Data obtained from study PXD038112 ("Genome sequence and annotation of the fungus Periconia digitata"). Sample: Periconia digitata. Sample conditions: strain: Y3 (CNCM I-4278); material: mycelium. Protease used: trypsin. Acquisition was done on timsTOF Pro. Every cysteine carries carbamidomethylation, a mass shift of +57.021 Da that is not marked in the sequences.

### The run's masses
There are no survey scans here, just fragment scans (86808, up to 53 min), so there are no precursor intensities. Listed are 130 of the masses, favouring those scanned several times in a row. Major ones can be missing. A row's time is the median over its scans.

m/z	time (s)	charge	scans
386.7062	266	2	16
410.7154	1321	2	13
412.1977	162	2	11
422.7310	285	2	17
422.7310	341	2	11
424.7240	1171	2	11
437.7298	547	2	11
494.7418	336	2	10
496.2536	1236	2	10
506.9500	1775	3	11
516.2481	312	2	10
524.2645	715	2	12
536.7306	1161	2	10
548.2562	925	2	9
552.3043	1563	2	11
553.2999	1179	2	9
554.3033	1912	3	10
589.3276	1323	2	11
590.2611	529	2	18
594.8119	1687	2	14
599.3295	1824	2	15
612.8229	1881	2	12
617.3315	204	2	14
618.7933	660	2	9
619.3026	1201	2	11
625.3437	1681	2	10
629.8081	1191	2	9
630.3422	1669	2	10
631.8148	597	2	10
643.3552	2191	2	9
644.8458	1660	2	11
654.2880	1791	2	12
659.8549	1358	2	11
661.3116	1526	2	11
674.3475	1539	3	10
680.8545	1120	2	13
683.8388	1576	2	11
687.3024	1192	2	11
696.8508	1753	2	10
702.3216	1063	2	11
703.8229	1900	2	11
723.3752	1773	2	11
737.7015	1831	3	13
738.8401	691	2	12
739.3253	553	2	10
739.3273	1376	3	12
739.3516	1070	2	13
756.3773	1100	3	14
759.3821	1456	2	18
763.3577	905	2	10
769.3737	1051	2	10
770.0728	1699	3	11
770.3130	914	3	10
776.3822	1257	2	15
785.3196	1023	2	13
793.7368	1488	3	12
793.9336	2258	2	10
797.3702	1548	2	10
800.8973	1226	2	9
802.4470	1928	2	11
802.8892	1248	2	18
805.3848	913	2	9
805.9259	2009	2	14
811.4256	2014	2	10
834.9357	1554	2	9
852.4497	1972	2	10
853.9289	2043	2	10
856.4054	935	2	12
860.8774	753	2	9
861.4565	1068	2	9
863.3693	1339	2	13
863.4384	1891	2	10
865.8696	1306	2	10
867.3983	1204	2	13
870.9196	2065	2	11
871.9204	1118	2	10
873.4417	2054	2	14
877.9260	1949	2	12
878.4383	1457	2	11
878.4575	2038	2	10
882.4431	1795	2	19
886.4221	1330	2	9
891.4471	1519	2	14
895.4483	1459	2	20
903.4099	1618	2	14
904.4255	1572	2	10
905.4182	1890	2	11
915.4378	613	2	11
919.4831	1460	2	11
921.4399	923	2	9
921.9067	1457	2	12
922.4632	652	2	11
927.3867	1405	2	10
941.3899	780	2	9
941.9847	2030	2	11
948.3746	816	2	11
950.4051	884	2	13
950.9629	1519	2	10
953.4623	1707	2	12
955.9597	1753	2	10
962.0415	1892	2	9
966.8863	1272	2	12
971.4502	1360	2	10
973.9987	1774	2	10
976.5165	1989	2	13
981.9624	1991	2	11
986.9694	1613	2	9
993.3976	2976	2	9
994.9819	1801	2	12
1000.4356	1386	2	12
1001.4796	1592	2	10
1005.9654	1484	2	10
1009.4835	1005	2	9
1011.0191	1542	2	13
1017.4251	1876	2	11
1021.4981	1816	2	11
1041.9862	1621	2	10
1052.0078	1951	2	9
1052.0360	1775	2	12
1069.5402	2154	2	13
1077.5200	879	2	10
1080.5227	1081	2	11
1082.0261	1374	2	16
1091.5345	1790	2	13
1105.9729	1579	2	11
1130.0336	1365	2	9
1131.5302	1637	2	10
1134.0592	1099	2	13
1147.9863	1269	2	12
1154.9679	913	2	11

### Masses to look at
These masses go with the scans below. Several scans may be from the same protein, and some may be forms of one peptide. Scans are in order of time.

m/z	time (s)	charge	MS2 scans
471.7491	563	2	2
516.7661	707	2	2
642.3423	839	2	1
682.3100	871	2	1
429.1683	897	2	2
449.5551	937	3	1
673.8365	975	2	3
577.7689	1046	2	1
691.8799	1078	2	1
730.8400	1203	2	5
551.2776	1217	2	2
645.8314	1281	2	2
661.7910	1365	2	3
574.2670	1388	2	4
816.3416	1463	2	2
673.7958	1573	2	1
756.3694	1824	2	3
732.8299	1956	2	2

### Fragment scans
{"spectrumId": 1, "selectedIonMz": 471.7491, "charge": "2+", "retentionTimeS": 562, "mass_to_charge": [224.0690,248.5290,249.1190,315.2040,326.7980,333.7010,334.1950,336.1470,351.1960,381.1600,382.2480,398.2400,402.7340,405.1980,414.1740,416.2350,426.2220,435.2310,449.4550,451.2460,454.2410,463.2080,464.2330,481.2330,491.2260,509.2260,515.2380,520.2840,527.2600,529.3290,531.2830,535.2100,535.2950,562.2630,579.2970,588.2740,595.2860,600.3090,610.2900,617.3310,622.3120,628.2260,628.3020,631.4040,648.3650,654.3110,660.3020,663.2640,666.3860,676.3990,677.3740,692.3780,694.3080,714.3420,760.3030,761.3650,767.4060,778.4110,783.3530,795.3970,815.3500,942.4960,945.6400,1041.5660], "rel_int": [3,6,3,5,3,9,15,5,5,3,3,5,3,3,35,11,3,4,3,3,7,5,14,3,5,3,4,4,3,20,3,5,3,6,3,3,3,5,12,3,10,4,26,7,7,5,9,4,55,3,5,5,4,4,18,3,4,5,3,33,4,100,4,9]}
Ranking:
#1 FEHITPAK - 90%
Protein: Electron transfer flavoprotein-ubiquinone oxidoreductase (PDIGIT_LOCUS13152, A0A9W4US61)
Fragment ions: 249.1190 [a2], 315.2040 [y3], 333.7010 [y6^2], 398.2400 [y4-H2O], 414.1740 [b3], 481.2330 [internal-EHIT], 527.2600 [b4], 529.3290 [y5], 600.3090 [a5], 610.2900 [b5-H2O], 628.3020 [b5], 648.3650 [y6-H2O], 666.3860 [y6], 778.4110 [y7-NH3], 942.4960 [precursor]

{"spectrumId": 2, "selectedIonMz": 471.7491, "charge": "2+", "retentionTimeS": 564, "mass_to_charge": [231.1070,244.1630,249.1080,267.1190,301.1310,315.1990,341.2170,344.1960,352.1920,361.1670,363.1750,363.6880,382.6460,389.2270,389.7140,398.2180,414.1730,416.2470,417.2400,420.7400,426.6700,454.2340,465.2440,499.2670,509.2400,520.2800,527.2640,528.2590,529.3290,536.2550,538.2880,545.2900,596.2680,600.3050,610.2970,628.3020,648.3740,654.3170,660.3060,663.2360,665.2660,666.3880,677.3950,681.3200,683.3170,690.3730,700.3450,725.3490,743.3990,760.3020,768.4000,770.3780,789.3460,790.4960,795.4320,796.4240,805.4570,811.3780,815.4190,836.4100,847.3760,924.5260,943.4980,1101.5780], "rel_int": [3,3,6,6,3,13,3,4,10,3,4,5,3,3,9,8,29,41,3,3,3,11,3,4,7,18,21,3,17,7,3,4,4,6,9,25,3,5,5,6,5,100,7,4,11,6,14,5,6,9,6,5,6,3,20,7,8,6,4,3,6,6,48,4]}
Same precursor as scan 1 and at about the same time. Shared peaks include scan 1's b3, b5, y3, y5 and y6.
Ranking:
#1 FEHITPAK - 99%
Protein: Electron transfer flavoprotein-ubiquinone oxidoreductase (PDIGIT_LOCUS13152, A0A9W4US61)
Fragment ions: 315.1990 [y3], 352.1920 [internal-HIT], 398.2180 [y7^2], 414.1730 [b3], 416.2470 [y4], 509.2400 [b4-H2O], 529.3290 [y5], 600.3050 [a5], 610.2970 [b5-H2O], 628.3020 [b5], 648.3740 [y6-H2O], 666.3880 [y6], 725.3490 [b6], 795.4320 [y7]

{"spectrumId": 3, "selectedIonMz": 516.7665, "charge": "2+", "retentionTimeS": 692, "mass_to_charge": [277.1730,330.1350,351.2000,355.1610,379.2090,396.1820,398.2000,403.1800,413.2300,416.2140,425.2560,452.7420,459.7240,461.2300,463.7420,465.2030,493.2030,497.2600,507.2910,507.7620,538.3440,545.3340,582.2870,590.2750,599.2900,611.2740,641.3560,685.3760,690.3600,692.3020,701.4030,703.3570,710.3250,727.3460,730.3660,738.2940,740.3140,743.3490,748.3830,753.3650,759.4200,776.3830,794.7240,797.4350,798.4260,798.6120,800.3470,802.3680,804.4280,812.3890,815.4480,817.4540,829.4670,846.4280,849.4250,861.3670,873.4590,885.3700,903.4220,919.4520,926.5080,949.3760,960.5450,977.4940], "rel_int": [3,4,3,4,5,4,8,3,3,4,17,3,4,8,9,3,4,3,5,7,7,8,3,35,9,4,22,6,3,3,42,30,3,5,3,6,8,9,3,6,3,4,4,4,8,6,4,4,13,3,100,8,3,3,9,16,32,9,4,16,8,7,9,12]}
Ranking:
#1 IDYPKPDGK - 75%
Protein: Electron transfer flavoprotein-ubiquinone oxidoreductase (PDIGIT_LOCUS13152, A0A9W4US61), if the peptide is right
Fragment ions: 398.2000 [y4-H2O], 416.2140 [y4], 507.7620 [precursor-H2O^2], 641.3560 [y6], 804.4280 [y7], 812.3890 [b7-NH3], 919.4520 [y8]

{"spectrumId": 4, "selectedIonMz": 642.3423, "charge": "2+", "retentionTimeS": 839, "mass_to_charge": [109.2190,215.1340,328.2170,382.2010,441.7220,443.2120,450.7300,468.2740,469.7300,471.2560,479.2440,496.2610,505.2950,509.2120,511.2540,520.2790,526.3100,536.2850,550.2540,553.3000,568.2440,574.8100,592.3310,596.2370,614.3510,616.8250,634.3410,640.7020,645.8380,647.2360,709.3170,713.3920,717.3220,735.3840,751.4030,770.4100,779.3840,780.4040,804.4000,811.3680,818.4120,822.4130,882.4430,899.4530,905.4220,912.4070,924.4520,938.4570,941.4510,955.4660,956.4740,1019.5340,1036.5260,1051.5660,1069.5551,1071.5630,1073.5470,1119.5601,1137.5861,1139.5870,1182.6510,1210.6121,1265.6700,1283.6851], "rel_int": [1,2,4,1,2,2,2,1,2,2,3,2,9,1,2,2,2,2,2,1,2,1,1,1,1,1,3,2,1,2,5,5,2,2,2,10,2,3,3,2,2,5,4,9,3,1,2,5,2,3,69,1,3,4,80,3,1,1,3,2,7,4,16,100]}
Ranking:
#1 TLLGEGAHGSLTK - 99%
Protein: Electron transfer flavoprotein-ubiquinone oxidoreductase (PDIGIT_LOCUS13152, A0A9W4US61)
Fragment ions: 215.1340 [b2], 328.2170 [b3], 441.7220 [y9-NH3^2], 469.7300 [y10-H2O^2], 505.2950 [y5], 553.3000 [b6-H2O], 713.3920 [y7], 770.4100 [y8], 818.4120 [b9-H2O], 899.4530 [y9], 938.4570 [y10-H2O], 956.4740 [y10], 1036.5260 [b11], 1069.5551 [y11], 1119.5601 [b12-H2O], 1137.5861 [b12], 1182.6510 [y12], 1283.6851 [precursor]

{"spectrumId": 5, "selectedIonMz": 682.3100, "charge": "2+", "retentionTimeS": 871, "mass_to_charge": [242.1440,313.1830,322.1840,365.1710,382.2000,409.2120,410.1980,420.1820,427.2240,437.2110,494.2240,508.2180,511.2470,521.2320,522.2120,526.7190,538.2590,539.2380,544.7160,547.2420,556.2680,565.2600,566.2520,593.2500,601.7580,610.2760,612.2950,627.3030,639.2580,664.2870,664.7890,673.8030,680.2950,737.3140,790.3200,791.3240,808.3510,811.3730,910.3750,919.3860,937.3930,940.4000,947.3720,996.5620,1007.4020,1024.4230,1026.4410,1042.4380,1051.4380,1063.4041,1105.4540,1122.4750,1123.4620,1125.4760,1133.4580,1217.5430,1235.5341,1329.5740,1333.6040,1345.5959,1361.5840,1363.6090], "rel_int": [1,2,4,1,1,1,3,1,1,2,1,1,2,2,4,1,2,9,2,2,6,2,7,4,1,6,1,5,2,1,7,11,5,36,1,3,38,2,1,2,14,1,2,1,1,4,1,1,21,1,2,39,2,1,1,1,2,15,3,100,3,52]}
Ranking:
#1 QLANEAGNEDFR - 99%
Protein: Electron transfer flavoprotein-ubiquinone oxidoreductase (PDIGIT_LOCUS13152, A0A9W4US61)
Fragment ions: 242.1440 [b2], 313.1830 [b3], 322.1840 [y2], 409.2120 [b4-H2O], 410.1980 [b4-NH3], 420.1820 [y3-NH3], 427.2240 [b4], 437.2110 [y3], 538.2590 [b5-H2O], 539.2380 [b5-NH3], 556.2680 [b5], 566.2520 [y4], 610.2760 [b6-NH3], 627.3030 [b6], 673.8030 [precursor-NH3^2], 680.2950 [y5], 737.3140 [y6], 791.3240 [y7-NH3], 808.3510 [y7], 910.3750 [b9-NH3], 919.3860 [y8-H2O], 937.3930 [y8], 1024.4230 [b10-H2O], 1042.4380 [b10], 1051.4380 [y9], 1105.4540 [y10-NH3], 1122.4750 [y10], 1217.5430 [y11-H2O], 1363.6090 [precursor]

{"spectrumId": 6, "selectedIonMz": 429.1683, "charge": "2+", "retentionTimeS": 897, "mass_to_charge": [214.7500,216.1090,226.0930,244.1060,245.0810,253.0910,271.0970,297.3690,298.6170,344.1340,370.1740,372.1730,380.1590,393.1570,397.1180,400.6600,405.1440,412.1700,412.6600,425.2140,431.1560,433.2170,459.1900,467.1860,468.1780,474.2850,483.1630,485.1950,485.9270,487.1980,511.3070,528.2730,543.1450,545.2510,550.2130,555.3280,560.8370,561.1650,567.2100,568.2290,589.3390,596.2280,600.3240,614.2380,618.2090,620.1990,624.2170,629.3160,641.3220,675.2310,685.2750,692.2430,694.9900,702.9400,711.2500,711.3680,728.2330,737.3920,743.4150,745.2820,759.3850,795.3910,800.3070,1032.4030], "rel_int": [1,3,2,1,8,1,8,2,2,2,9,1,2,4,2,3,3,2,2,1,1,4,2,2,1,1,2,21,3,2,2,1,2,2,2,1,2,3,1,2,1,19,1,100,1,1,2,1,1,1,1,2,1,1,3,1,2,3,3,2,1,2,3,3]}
Ranking:
#1 GWEDVDH - 98%
Protein: GTP cyclohydrolase II (PDIGIT_LOCUS6365, A0A9W4UE33)
Fragment ions: 216.1090 [a2], 226.0930 [b2-H2O], 244.1060 [b2], 253.0910 [y2-H2O], 271.0970 [y2], 298.6170 [y5-H2O^2], 370.1740 [y3], 400.6600 [y6^2], 431.1560 [internal-WED], 467.1860 [y4-H2O], 485.1950 [y4], 596.2280 [y5-H2O], 614.2380 [y5], 800.3070 [y6]

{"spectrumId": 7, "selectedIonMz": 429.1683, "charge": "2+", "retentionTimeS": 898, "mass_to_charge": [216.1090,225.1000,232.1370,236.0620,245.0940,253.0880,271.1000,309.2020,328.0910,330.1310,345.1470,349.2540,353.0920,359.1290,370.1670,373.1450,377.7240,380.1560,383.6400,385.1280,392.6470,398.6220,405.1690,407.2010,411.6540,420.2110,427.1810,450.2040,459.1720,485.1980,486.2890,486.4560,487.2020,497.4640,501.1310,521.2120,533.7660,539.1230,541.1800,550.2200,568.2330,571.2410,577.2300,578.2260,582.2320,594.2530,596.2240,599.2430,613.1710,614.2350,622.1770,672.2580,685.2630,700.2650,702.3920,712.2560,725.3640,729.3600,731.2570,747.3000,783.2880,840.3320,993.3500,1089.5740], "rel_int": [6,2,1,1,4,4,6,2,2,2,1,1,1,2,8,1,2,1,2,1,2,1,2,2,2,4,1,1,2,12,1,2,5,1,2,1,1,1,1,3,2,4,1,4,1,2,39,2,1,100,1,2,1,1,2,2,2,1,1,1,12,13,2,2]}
The same precursor as scan 6 and at about the same time. Shared peaks include scan 6's y2, y3, y4 and y5.
Ranking:
#1 GWEDVDH - 95%
Protein: GTP cyclohydrolase II (PDIGIT_LOCUS6365, A0A9W4UE33)
Fragment ions: 216.1090 [a2], 253.0880 [y2-H2O], 271.1000 [y2], 345.1470 [a3], 370.1670 [y3], 373.1450 [b3], 485.1980 [y4], 596.2240 [y5-H2O], 614.2350 [y5]

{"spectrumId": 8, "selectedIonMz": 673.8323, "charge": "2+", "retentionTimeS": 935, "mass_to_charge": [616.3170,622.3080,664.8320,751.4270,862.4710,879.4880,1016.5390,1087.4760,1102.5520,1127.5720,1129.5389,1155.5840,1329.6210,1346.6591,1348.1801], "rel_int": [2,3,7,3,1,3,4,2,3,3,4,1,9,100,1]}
Ranking:
#1 DSQHQTYGLGIK - 90%
Protein: Electron transfer flavoprotein-ubiquinone oxidoreductase (PDIGIT_LOCUS13152, A0A9W4US61)
Fragment ions: 616.3170 [y11^2], 664.8320 [precursor-H2O^2], 751.4270 [y7], 862.4710 [y8-NH3], 879.4880 [y8], 1016.5390 [y9], 1087.4760 [b10], 1127.5720 [y10-NH3], 1346.6591 [precursor]

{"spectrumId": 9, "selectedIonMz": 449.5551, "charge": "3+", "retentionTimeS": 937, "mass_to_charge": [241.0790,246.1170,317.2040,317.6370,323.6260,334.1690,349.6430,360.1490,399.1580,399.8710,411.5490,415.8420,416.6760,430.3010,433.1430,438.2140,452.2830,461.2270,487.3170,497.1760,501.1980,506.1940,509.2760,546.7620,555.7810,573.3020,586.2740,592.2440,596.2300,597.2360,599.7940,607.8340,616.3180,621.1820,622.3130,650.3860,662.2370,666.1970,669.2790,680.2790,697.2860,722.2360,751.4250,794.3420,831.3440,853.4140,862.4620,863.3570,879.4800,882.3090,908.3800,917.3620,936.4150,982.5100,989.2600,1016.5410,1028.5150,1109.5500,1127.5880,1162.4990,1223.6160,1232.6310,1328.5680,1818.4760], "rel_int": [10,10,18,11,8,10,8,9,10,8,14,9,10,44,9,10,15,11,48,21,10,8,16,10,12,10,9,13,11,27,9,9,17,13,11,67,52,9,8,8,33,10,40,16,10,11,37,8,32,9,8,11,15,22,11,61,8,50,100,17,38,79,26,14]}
The same neutral mass as scan 8, at another charge and at about the same time. Shared peaks include that scan's y7, y8, y9 and y11^2.
Ranking:
#1 DSQHQTYGLGIK - 99%
Protein: Electron transfer flavoprotein-ubiquinone oxidoreductase (PDIGIT_LOCUS13152, A0A9W4US61)
Fragment ions: 430.3010 [y4], 487.3170 [y5], 596.2300 [b5], 616.3180 [y11^2], 650.3860 [y6], 697.2860 [b6], 751.4250 [y7], 862.4620 [y8-NH3], 879.4800 [y8], 917.3620 [b8], 1016.5410 [y9], 1127.5880 [y10-NH3]

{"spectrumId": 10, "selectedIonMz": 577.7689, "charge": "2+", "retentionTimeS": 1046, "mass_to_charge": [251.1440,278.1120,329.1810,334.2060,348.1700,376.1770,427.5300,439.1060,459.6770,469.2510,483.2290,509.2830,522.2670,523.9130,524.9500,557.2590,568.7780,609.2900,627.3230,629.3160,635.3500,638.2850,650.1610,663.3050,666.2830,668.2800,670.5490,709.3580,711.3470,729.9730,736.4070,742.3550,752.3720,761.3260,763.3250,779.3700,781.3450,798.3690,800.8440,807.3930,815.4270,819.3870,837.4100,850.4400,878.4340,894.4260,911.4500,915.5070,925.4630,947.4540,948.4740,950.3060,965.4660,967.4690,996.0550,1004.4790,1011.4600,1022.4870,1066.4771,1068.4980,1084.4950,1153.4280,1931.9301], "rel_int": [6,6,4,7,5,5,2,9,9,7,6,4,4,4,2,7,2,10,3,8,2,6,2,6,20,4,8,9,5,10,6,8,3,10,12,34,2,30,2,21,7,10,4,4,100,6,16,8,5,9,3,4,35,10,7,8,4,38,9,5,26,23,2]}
Ranking:
#1 AGDLGDHIVSGN - 99%
Protein: Electron transfer flavoprotein-ubiquinone oxidoreductase (PDIGIT_LOCUS13152, A0A9W4US61)
Fragment ions: 376.1770 [y4], 483.2290 [b10^2], 568.7780 [precursor-H2O^2], 609.2900 [y6-NH3], 638.2850 [a7], 666.2830 [b7], 779.3700 [b8], 781.3450 [y8-NH3], 798.3690 [y8], 850.4400 [a9], 878.4340 [b9], 894.4260 [y9-NH3], 911.4500 [y9], 947.4540 [b10-H2O], 965.4660 [b10], 1004.4790 [b11-H2O], 1022.4870 [b11], 1066.4771 [y11-NH3]

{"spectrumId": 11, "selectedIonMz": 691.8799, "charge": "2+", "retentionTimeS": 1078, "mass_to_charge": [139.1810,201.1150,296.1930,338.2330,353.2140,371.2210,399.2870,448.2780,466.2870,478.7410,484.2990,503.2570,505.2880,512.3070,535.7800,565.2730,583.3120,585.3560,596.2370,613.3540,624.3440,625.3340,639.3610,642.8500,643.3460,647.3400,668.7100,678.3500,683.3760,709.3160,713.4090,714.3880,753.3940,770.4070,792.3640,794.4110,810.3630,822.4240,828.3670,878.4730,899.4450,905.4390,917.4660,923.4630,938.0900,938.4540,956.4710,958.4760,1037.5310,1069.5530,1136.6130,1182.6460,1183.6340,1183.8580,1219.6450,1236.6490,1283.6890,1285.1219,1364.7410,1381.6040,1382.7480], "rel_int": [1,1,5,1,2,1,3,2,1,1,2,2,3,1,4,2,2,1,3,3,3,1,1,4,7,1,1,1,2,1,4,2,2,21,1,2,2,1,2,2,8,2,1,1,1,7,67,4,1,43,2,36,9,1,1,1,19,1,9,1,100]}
Compared with scan 4, the neutral mass is about 99.08 Da heavier. The peaks in common include scan 4's y5, y8, y9, y10, y11 and y12. Moved by the same mass: scan 4's b12 to 1236.6490 (b13 here).
Ranking:
#1 VTLLGEGAHGSLTK - 99%
Protein: Electron transfer flavoprotein-ubiquinone oxidoreductase (PDIGIT_LOCUS13152, A0A9W4US61)
Fragment ions: 296.1930 [b3-H2O], 448.2780 [y4], 478.7410 [y10^2], 505.2880 [y5], 583.3120 [y12-NH3^2], 585.3560 [a6], 613.3540 [b6], 624.3440 [y6-H2O], 625.3340 [y6-NH3], 683.3760 [precursor-NH3^2], 753.3940 [y8-NH3], 770.4070 [y8], 878.4730 [b9], 899.4450 [y9], 917.4660 [b10-H2O], 938.4540 [y10-H2O], 956.4710 [y10], 1069.5530 [y11], 1182.6460 [y12], 1236.6490 [b13], 1283.6890 [y13], 1382.7480 [precursor]

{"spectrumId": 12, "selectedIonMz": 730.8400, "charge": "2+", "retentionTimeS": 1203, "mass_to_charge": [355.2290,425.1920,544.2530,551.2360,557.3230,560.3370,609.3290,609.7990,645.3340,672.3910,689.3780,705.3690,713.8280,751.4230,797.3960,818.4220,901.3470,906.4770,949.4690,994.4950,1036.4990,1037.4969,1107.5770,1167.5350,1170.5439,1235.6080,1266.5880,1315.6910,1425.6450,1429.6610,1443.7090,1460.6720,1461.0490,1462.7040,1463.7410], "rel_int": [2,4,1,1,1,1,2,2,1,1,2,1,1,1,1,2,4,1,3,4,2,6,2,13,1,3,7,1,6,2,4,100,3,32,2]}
Ranking:
#1 GHVMSMEELSNVK - 99%
Protein: GTP cyclohydrolase II (PDIGIT_LOCUS6365, A0A9W4UE33)
Fragment ions: 425.1920 [b4], 551.2360 [b10^2], 560.3370 [y5], 689.3780 [y6], 818.4220 [y7], 901.3470 [b8], 949.4690 [y8], 1036.4990 [y9], 1167.5350 [y10], 1266.5880 [y11], 1460.6720 [precursor]

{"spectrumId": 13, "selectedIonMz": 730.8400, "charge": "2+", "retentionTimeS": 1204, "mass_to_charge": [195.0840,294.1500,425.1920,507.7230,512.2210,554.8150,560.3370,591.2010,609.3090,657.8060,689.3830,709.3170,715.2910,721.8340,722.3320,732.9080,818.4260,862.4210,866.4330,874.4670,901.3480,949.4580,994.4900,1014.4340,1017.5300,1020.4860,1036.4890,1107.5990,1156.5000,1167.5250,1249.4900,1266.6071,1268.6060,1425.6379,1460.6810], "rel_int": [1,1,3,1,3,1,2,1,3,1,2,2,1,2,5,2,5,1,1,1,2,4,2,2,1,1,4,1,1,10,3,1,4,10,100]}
Same precursor as scan 12 and at about the same time. Recurring here: that scan's b8, y5, y6, y7, y8, y9, y10 and y11.
Ranking:
#1 GHVMSMEELSNVK - 99%
Protein: GTP cyclohydrolase II (PDIGIT_LOCUS6365, A0A9W4UE33)
Fragment ions: 195.0840 [b2], 294.1500 [b3], 425.1920 [b4], 507.7230 [b9^2], 512.2210 [b5], 560.3370 [y5], 657.8060 [b12^2], 689.3830 [y6], 721.8340 [precursor-H2O^2], 722.3320 [precursor-NH3^2], 818.4260 [y7], 901.3480 [b8], 949.4580 [y8], 1014.4340 [b9], 1036.4890 [y9], 1167.5250 [y10], 1266.6071 [y11], 1460.6810 [precursor]

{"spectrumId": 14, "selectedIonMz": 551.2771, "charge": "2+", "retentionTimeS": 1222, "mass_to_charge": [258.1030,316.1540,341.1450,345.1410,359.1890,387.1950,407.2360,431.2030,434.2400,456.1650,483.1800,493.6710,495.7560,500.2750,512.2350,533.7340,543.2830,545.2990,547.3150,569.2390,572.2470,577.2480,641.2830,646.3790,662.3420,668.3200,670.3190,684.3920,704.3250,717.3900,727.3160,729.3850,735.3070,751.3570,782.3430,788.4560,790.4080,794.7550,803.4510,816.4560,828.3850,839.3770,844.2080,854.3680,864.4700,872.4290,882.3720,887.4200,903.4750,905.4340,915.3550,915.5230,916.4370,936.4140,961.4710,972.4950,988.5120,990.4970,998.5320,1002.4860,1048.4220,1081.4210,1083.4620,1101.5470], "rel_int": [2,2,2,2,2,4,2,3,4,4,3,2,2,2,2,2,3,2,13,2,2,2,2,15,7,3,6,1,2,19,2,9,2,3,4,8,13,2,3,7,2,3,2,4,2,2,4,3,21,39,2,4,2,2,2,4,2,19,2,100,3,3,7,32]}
Ranking:
#1 VPDQDITWK - 99%
Protein: Electron transfer flavoprotein-ubiquinone oxidoreductase (PDIGIT_LOCUS13152, A0A9W4US61)
Fragment ions: 341.1450 [internal-PDQ], 387.1950 [y6-NH3^2], 434.2400 [y3], 547.3150 [y4], 662.3420 [y5], 668.3200 [b6], 751.3570 [b7-H2O], 790.4080 [y6], 887.4200 [y7-H2O], 905.4340 [y7], 1002.4860 [y8], 1101.5470 [precursor]

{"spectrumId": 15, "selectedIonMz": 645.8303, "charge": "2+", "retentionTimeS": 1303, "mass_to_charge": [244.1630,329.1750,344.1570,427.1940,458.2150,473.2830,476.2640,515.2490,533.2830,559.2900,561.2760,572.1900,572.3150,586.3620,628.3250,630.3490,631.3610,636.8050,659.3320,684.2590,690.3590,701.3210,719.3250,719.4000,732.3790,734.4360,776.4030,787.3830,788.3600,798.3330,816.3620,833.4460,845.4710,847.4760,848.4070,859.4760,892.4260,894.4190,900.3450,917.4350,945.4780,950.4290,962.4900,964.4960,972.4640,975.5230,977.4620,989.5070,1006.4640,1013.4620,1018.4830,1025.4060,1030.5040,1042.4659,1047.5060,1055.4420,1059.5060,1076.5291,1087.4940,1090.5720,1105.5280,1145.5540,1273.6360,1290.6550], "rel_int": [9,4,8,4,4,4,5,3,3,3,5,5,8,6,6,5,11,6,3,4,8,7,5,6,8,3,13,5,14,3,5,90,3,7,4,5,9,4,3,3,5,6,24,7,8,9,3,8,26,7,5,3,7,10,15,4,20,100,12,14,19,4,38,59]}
Ranking:
#1 TLNEGGFQSIPK - 99%
Protein: Electron transfer flavoprotein-ubiquinone oxidoreductase (PDIGIT_LOCUS13152, A0A9W4US61)
Fragment ions: 244.1630 [y2], 329.1750 [b3], 458.2150 [b4], 515.2490 [b5], 701.3210 [b7-H2O], 719.3250 [b7], 719.4000 [y6], 833.4460 [y8], 945.4780 [y9-NH3], 962.4900 [y9], 1047.5060 [b10], 1059.5060 [y10-NH3], 1076.5291 [y10], 1290.6550 [precursor]

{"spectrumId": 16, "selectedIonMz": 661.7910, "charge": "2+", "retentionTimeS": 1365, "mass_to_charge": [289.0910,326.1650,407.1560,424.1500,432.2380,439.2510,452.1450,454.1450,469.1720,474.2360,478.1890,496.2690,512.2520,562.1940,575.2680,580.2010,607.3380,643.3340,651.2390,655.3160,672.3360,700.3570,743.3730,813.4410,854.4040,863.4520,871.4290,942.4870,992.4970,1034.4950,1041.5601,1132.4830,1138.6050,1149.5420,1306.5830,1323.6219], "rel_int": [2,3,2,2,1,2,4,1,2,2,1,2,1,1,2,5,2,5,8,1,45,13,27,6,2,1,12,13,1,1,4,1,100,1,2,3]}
Ranking:
#1 [Acetyl]-MDYQAPTGGAGGR - 99%
Protein: Uncharacterized protein (PDIGIT_LOCUS4233, A0A9W4UA67)
Fragment ions: 407.1560 [internal-DYQ], 424.1500 [a3], 452.1450 [b3], 474.2360 [y6], 478.1890 [internal-DYQA], 562.1940 [b4-H2O], 575.2680 [y12^2], 580.2010 [b4], 651.2390 [b5], 655.3160 [y8-NH3], 672.3360 [y8], 743.3730 [y9], 854.4040 [y10-NH3], 871.4290 [y10], 1034.4950 [y11], 1132.4830 [y12-NH3]

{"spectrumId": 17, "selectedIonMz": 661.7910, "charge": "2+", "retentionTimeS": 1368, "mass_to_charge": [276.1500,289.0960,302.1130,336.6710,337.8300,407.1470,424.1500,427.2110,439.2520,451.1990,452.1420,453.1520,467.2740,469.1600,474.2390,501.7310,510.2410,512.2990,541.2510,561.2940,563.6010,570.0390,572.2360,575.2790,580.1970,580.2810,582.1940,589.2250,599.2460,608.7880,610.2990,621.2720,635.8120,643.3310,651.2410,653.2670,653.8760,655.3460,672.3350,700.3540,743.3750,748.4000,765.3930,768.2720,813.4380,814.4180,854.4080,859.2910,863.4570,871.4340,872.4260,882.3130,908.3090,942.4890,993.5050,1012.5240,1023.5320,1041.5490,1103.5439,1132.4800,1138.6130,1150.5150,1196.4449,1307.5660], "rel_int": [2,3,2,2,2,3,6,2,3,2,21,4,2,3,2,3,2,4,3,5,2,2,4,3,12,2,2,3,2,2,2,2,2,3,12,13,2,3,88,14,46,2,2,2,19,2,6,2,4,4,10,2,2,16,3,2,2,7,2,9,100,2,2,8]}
The same precursor as scan 16 and at about the same time. Recurring here: that scan's b3, b4, b5, y6, y8, y9 and y10.
Ranking:
#1 [Acetyl]-MDYQAPTGGAGGR - 90%
Protein: Uncharacterized protein (PDIGIT_LOCUS4233, A0A9W4UA67)
Fragment ions: 336.6710 [y8^2], 424.1500 [a3], 427.2110 [y10-H2O^2], 452.1420 [b3], 474.2390 [y6], 575.2790 [y7], 580.1970 [b4], 651.2410 [b5], 653.2670 [precursor-NH3^2], 672.3350 [y8], 743.3750 [y9], 854.4080 [y10-NH3], 871.4340 [y10], 1132.4800 [y12-NH3]

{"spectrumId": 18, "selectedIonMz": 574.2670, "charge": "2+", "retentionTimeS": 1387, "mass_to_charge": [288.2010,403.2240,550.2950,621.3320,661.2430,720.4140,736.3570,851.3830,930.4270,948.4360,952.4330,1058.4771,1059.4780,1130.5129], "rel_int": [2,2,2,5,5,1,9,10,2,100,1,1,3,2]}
Ranking:
#1 AQPDDAFDIR - 99%
Protein: Electron transfer flavoprotein-ubiquinone oxidoreductase (PDIGIT_LOCUS13152, A0A9W4US61)
Fragment ions: 288.2010 [y2], 403.2240 [y3], 550.2950 [y4], 621.3320 [y5], 661.2430 [internal-PDDAFD], 736.3570 [y6], 851.3830 [y7], 930.4270 [y8-H2O], 948.4360 [y8], 1058.4771 [y9-H2O]

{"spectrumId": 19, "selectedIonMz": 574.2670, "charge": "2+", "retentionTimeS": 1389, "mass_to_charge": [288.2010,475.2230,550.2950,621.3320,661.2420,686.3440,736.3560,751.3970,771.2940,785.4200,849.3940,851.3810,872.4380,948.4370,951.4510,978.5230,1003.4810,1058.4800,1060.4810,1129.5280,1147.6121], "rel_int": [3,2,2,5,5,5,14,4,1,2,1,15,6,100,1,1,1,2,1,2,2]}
The same precursor as scan 18 and at about the same time. Recurring here: that scan's y2, y4, y5, y6, y7 and y8.
Ranking:
#1 AQPDDAFDIR - 99%
Protein: Electron transfer flavoprotein-ubiquinone oxidoreductase (PDIGIT_LOCUS13152, A0A9W4US61)
Fragment ions: 288.2010 [y2], 550.2950 [y4], 621.3320 [y5], 661.2420 [internal-PDDAFD], 736.3560 [y6], 851.3810 [y7], 948.4370 [y8], 1058.4800 [y9-H2O]

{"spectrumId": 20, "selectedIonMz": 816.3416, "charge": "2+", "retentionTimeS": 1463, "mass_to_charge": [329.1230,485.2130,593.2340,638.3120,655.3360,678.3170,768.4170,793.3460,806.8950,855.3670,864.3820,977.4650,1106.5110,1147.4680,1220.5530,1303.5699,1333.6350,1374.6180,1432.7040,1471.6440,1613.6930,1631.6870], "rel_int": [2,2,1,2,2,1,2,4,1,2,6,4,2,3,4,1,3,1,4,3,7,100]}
Ranking:
#1 CPAGVYEYVEDDSK - 90%
Protein: Electron transfer flavoprotein-ubiquinone oxidoreductase (PDIGIT_LOCUS13152, A0A9W4US61)
Fragment ions: 329.1230 [b3], 485.2130 [b5], 593.2340 [y5], 855.3670 [y7], 1147.4680 [y9], 1303.5699 [y11], 1471.6440 [y13]

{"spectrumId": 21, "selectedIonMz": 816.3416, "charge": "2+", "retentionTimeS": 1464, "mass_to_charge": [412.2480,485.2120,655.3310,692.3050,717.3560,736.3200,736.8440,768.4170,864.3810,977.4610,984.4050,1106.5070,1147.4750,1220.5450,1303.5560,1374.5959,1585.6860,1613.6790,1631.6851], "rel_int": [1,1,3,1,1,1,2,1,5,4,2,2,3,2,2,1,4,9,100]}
The same precursor as scan 20 and at about the same time. The peaks in common include that scan's b5, y9 and y11.
Ranking:
#1 CPAGVYEYVEDDSK - 90%
Protein: Electron transfer flavoprotein-ubiquinone oxidoreductase (PDIGIT_LOCUS13152, A0A9W4US61)
Fragment ions: 485.2120 [b5], 692.3050 [y6], 736.3200 [y13^2], 984.4050 [y8], 1147.4750 [y9], 1303.5560 [y11], 1374.5959 [y12]

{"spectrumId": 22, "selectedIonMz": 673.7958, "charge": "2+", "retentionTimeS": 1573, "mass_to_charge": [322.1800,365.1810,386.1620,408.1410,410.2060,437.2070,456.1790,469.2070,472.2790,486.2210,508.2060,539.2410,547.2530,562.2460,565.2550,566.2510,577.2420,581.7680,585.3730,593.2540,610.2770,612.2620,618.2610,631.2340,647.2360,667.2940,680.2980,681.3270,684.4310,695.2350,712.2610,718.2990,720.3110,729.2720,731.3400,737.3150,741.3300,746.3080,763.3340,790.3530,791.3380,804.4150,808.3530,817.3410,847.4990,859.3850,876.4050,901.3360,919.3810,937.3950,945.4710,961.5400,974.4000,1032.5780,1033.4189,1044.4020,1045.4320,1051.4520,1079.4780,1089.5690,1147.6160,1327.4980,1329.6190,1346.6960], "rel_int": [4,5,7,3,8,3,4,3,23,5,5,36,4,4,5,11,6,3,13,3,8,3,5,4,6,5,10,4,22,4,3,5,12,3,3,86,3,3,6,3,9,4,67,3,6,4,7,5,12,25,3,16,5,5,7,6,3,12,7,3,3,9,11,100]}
Against scan 5, the neutral mass is about 17.03 Da lighter. Shared peaks include that scan's y2, y3, y4, y5, y6, y7, y8 and y9. Shifted by that mass: scan 5's b4 to 410.2060, b5 to 539.2410, b6 to 610.2770.
Ranking:
#1 [Gln->pyro-Glu]-QLANEAGNEDFR - 99%
Protein: Electron transfer flavoprotein-ubiquinone oxidoreductase (PDIGIT_LOCUS13152, A0A9W4US61)
Fragment ions: 322.1800 [y2], 386.1620 [internal-ANEA], 410.2060 [b4], 437.2070 [y3], 469.2070 [y8^2], 539.2410 [b5], 566.2510 [y4], 593.2540 [b6-NH3], 610.2770 [b6], 667.2940 [b7], 680.2980 [y5], 737.3150 [y6], 763.3340 [b8-H2O], 790.3530 [y7-H2O], 791.3380 [y7-NH3], 808.3530 [y7], 919.3810 [y8-H2O], 937.3950 [y8], 1033.4189 [y9-H2O], 1051.4520 [y9]

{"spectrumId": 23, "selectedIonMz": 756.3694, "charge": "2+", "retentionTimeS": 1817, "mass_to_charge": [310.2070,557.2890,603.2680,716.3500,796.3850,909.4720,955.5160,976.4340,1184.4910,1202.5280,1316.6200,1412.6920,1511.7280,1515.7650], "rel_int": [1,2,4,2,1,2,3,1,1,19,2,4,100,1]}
Ranking:
#1 VPIPEEMIPEDSR - 90%
Protein: GTP cyclohydrolase II (PDIGIT_LOCUS6365, A0A9W4UE33)
Fragment ions: 310.2070 [b3], 603.2680 [y5], 716.3500 [y6], 796.3850 [b7], 909.4720 [b8], 976.4340 [y8], 1202.5280 [y10], 1511.7280 [precursor]

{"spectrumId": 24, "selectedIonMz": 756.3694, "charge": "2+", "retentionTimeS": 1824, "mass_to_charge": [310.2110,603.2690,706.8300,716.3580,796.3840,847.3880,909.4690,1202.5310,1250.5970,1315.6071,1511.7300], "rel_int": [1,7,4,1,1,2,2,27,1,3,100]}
The same precursor as scan 23 and at about the same time. Recurring here: that scan's b3, b7, b8, y5, y6 and y10.
Ranking:
#1 VPIPEEMIPEDSR - 99%
Protein: GTP cyclohydrolase II (PDIGIT_LOCUS6365, A0A9W4UE33)
Fragment ions: 310.2110 [b3], 603.2690 [y5], 706.8300 [y12^2], 716.3580 [y6], 796.3840 [b7], 847.3880 [y7], 909.4690 [b8], 1202.5310 [y10], 1250.5970 [b11], 1315.6071 [y11], 1511.7300 [precursor]

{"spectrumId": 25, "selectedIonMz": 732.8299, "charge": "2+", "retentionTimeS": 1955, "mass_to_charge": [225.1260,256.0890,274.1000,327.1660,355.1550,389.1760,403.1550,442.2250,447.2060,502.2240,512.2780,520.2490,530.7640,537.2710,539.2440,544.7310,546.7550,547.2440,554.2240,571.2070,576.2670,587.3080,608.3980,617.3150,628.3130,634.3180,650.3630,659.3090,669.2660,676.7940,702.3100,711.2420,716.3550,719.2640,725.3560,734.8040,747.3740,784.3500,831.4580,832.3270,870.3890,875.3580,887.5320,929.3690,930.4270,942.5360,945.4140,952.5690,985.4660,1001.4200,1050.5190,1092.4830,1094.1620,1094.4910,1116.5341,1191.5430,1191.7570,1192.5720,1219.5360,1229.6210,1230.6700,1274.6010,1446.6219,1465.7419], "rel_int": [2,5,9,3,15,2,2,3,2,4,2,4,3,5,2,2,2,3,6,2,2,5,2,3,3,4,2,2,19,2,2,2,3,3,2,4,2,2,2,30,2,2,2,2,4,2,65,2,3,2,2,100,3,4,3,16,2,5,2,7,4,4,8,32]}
Ranking:
#1 DGTVFLYDYEDK - 90%
Protein: Electron transfer flavoprotein-ubiquinone oxidoreductase (PDIGIT_LOCUS13152, A0A9W4US61)
Fragment ions: 256.0890 [b3-H2O], 274.1000 [b3], 355.1550 [b4-H2O], 502.2240 [b5-H2O], 539.2440 [internal-FLYD], 546.7550 [y8^2], 669.2660 [y5], 832.3270 [y6], 945.4140 [y7], 1092.4830 [y8], 1191.5430 [y9], 1274.6010 [y10-H2O]

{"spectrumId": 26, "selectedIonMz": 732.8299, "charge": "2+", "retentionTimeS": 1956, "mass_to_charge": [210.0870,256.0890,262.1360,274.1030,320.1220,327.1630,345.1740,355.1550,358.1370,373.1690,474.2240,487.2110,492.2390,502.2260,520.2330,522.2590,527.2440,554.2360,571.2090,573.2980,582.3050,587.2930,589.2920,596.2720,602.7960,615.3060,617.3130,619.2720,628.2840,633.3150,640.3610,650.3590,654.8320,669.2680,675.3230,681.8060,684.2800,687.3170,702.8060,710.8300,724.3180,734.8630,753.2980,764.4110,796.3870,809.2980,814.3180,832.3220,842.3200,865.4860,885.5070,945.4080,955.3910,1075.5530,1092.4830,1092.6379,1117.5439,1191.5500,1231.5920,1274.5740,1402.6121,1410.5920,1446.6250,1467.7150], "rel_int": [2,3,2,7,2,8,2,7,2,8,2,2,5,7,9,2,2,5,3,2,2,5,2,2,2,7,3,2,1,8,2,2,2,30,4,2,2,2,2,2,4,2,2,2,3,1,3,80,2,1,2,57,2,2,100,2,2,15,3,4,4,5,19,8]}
Same precursor as scan 25 and at about the same time. Recurring here: that scan's b3, y5, y6, y7, y8 and y9.
Ranking:
#1 DGTVFLYDYEDK - 99%
Protein: Electron transfer flavoprotein-ubiquinone oxidoreductase (PDIGIT_LOCUS13152, A0A9W4US61)
Fragment ions: 256.0890 [b3-H2O], 262.1360 [y2], 274.1030 [b3], 345.1740 [a4], 355.1550 [b4-H2O], 373.1690 [b4], 492.2390 [a5], 502.2260 [b5-H2O], 520.2330 [b5], 554.2360 [y4], 596.2720 [y9^2], 615.3060 [b6-H2O], 633.3150 [b6], 669.2680 [y5], 675.3230 [y11^2], 724.3180 [precursor-NH3^2], 796.3870 [b7], 814.3180 [y6-H2O], 832.3220 [y6], 945.4080 [y7], 1092.4830 [y8], 1191.5500 [y9], 1274.5740 [y10-H2O]

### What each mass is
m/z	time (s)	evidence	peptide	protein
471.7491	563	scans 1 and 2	FEHITPAK	Electron transfer flavoprotein-ubiquinone oxidoreductase (A0A9W4US61)
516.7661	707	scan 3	IDYPKPDGK (uncertain)	Electron transfer flavoprotein-ubiquinone oxidoreductase (A0A9W4US61), if the peptide is right
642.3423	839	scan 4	TLLGEGAHGSLTK	Electron transfer flavoprotein-ubiquinone oxidoreductase (A0A9W4US61)
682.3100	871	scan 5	QLANEAGNEDFR	Electron transfer flavoprotein-ubiquinone oxidoreductase (A0A9W4US61)
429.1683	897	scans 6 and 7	GWEDVDH	GTP cyclohydrolase II (A0A9W4UE33)
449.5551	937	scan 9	DSQHQTYGLGIK	Electron transfer flavoprotein-ubiquinone oxidoreductase (A0A9W4US61)
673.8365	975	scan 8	DSQHQTYGLGIK	Electron transfer flavoprotein-ubiquinone oxidoreductase (A0A9W4US61)
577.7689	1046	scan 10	AGDLGDHIVSGN	Electron transfer flavoprotein-ubiquinone oxidoreductase (A0A9W4US61)
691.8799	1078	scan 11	VTLLGEGAHGSLTK	Electron transfer flavoprotein-ubiquinone oxidoreductase (A0A9W4US61)
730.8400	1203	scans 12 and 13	GHVMSMEELSNVK	GTP cyclohydrolase II (A0A9W4UE33)
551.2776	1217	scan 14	VPDQDITWK	Electron transfer flavoprotein-ubiquinone oxidoreductase (A0A9W4US61)
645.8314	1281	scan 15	TLNEGGFQSIPK	Electron transfer flavoprotein-ubiquinone oxidoreductase (A0A9W4US61)
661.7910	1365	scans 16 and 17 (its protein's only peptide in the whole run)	[Acetyl]-MDYQAPTGGAGGR	Uncharacterized protein (A0A9W4UA67) (rests on one peptide)
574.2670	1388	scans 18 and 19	AQPDDAFDIR	Electron transfer flavoprotein-ubiquinone oxidoreductase (A0A9W4US61)
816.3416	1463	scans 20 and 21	CPAGVYEYVEDDSK	Electron transfer flavoprotein-ubiquinone oxidoreductase (A0A9W4US61)
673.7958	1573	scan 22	[Gln->pyro-Glu]-QLANEAGNEDFR	Electron transfer flavoprotein-ubiquinone oxidoreductase (A0A9W4US61)
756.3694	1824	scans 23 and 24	VPIPEEMIPEDSR	GTP cyclohydrolase II (A0A9W4UE33)
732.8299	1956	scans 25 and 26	DGTVFLYDYEDK	Electron transfer flavoprotein-ubiquinone oxidoreductase (A0A9W4US61)

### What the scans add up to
- Scans 1, 2, 4, 5, 8, 9, 10, 11, 14, 15, 18, 19, 20, 21, 22, 25 and 26: 11 peptides of Electron transfer flavoprotein-ubiquinone oxidoreductase (PDIGIT_LOCUS13152, A0A9W4US61). These scans cover residues 68-77, 106-117, 124-135, 158-165, 261-274, 285-296, 383-394, 441-452, 575-588 and 611-619 of its 632 residues. Scan 3 may belong here too.
- Scans 6, 7, 12, 13, 23 and 24: 3 peptides of GTP cyclohydrolase II (PDIGIT_LOCUS6365, A0A9W4UE33). These scans cover residues 470-482, 497-509 and 512-518 of its 518 residues.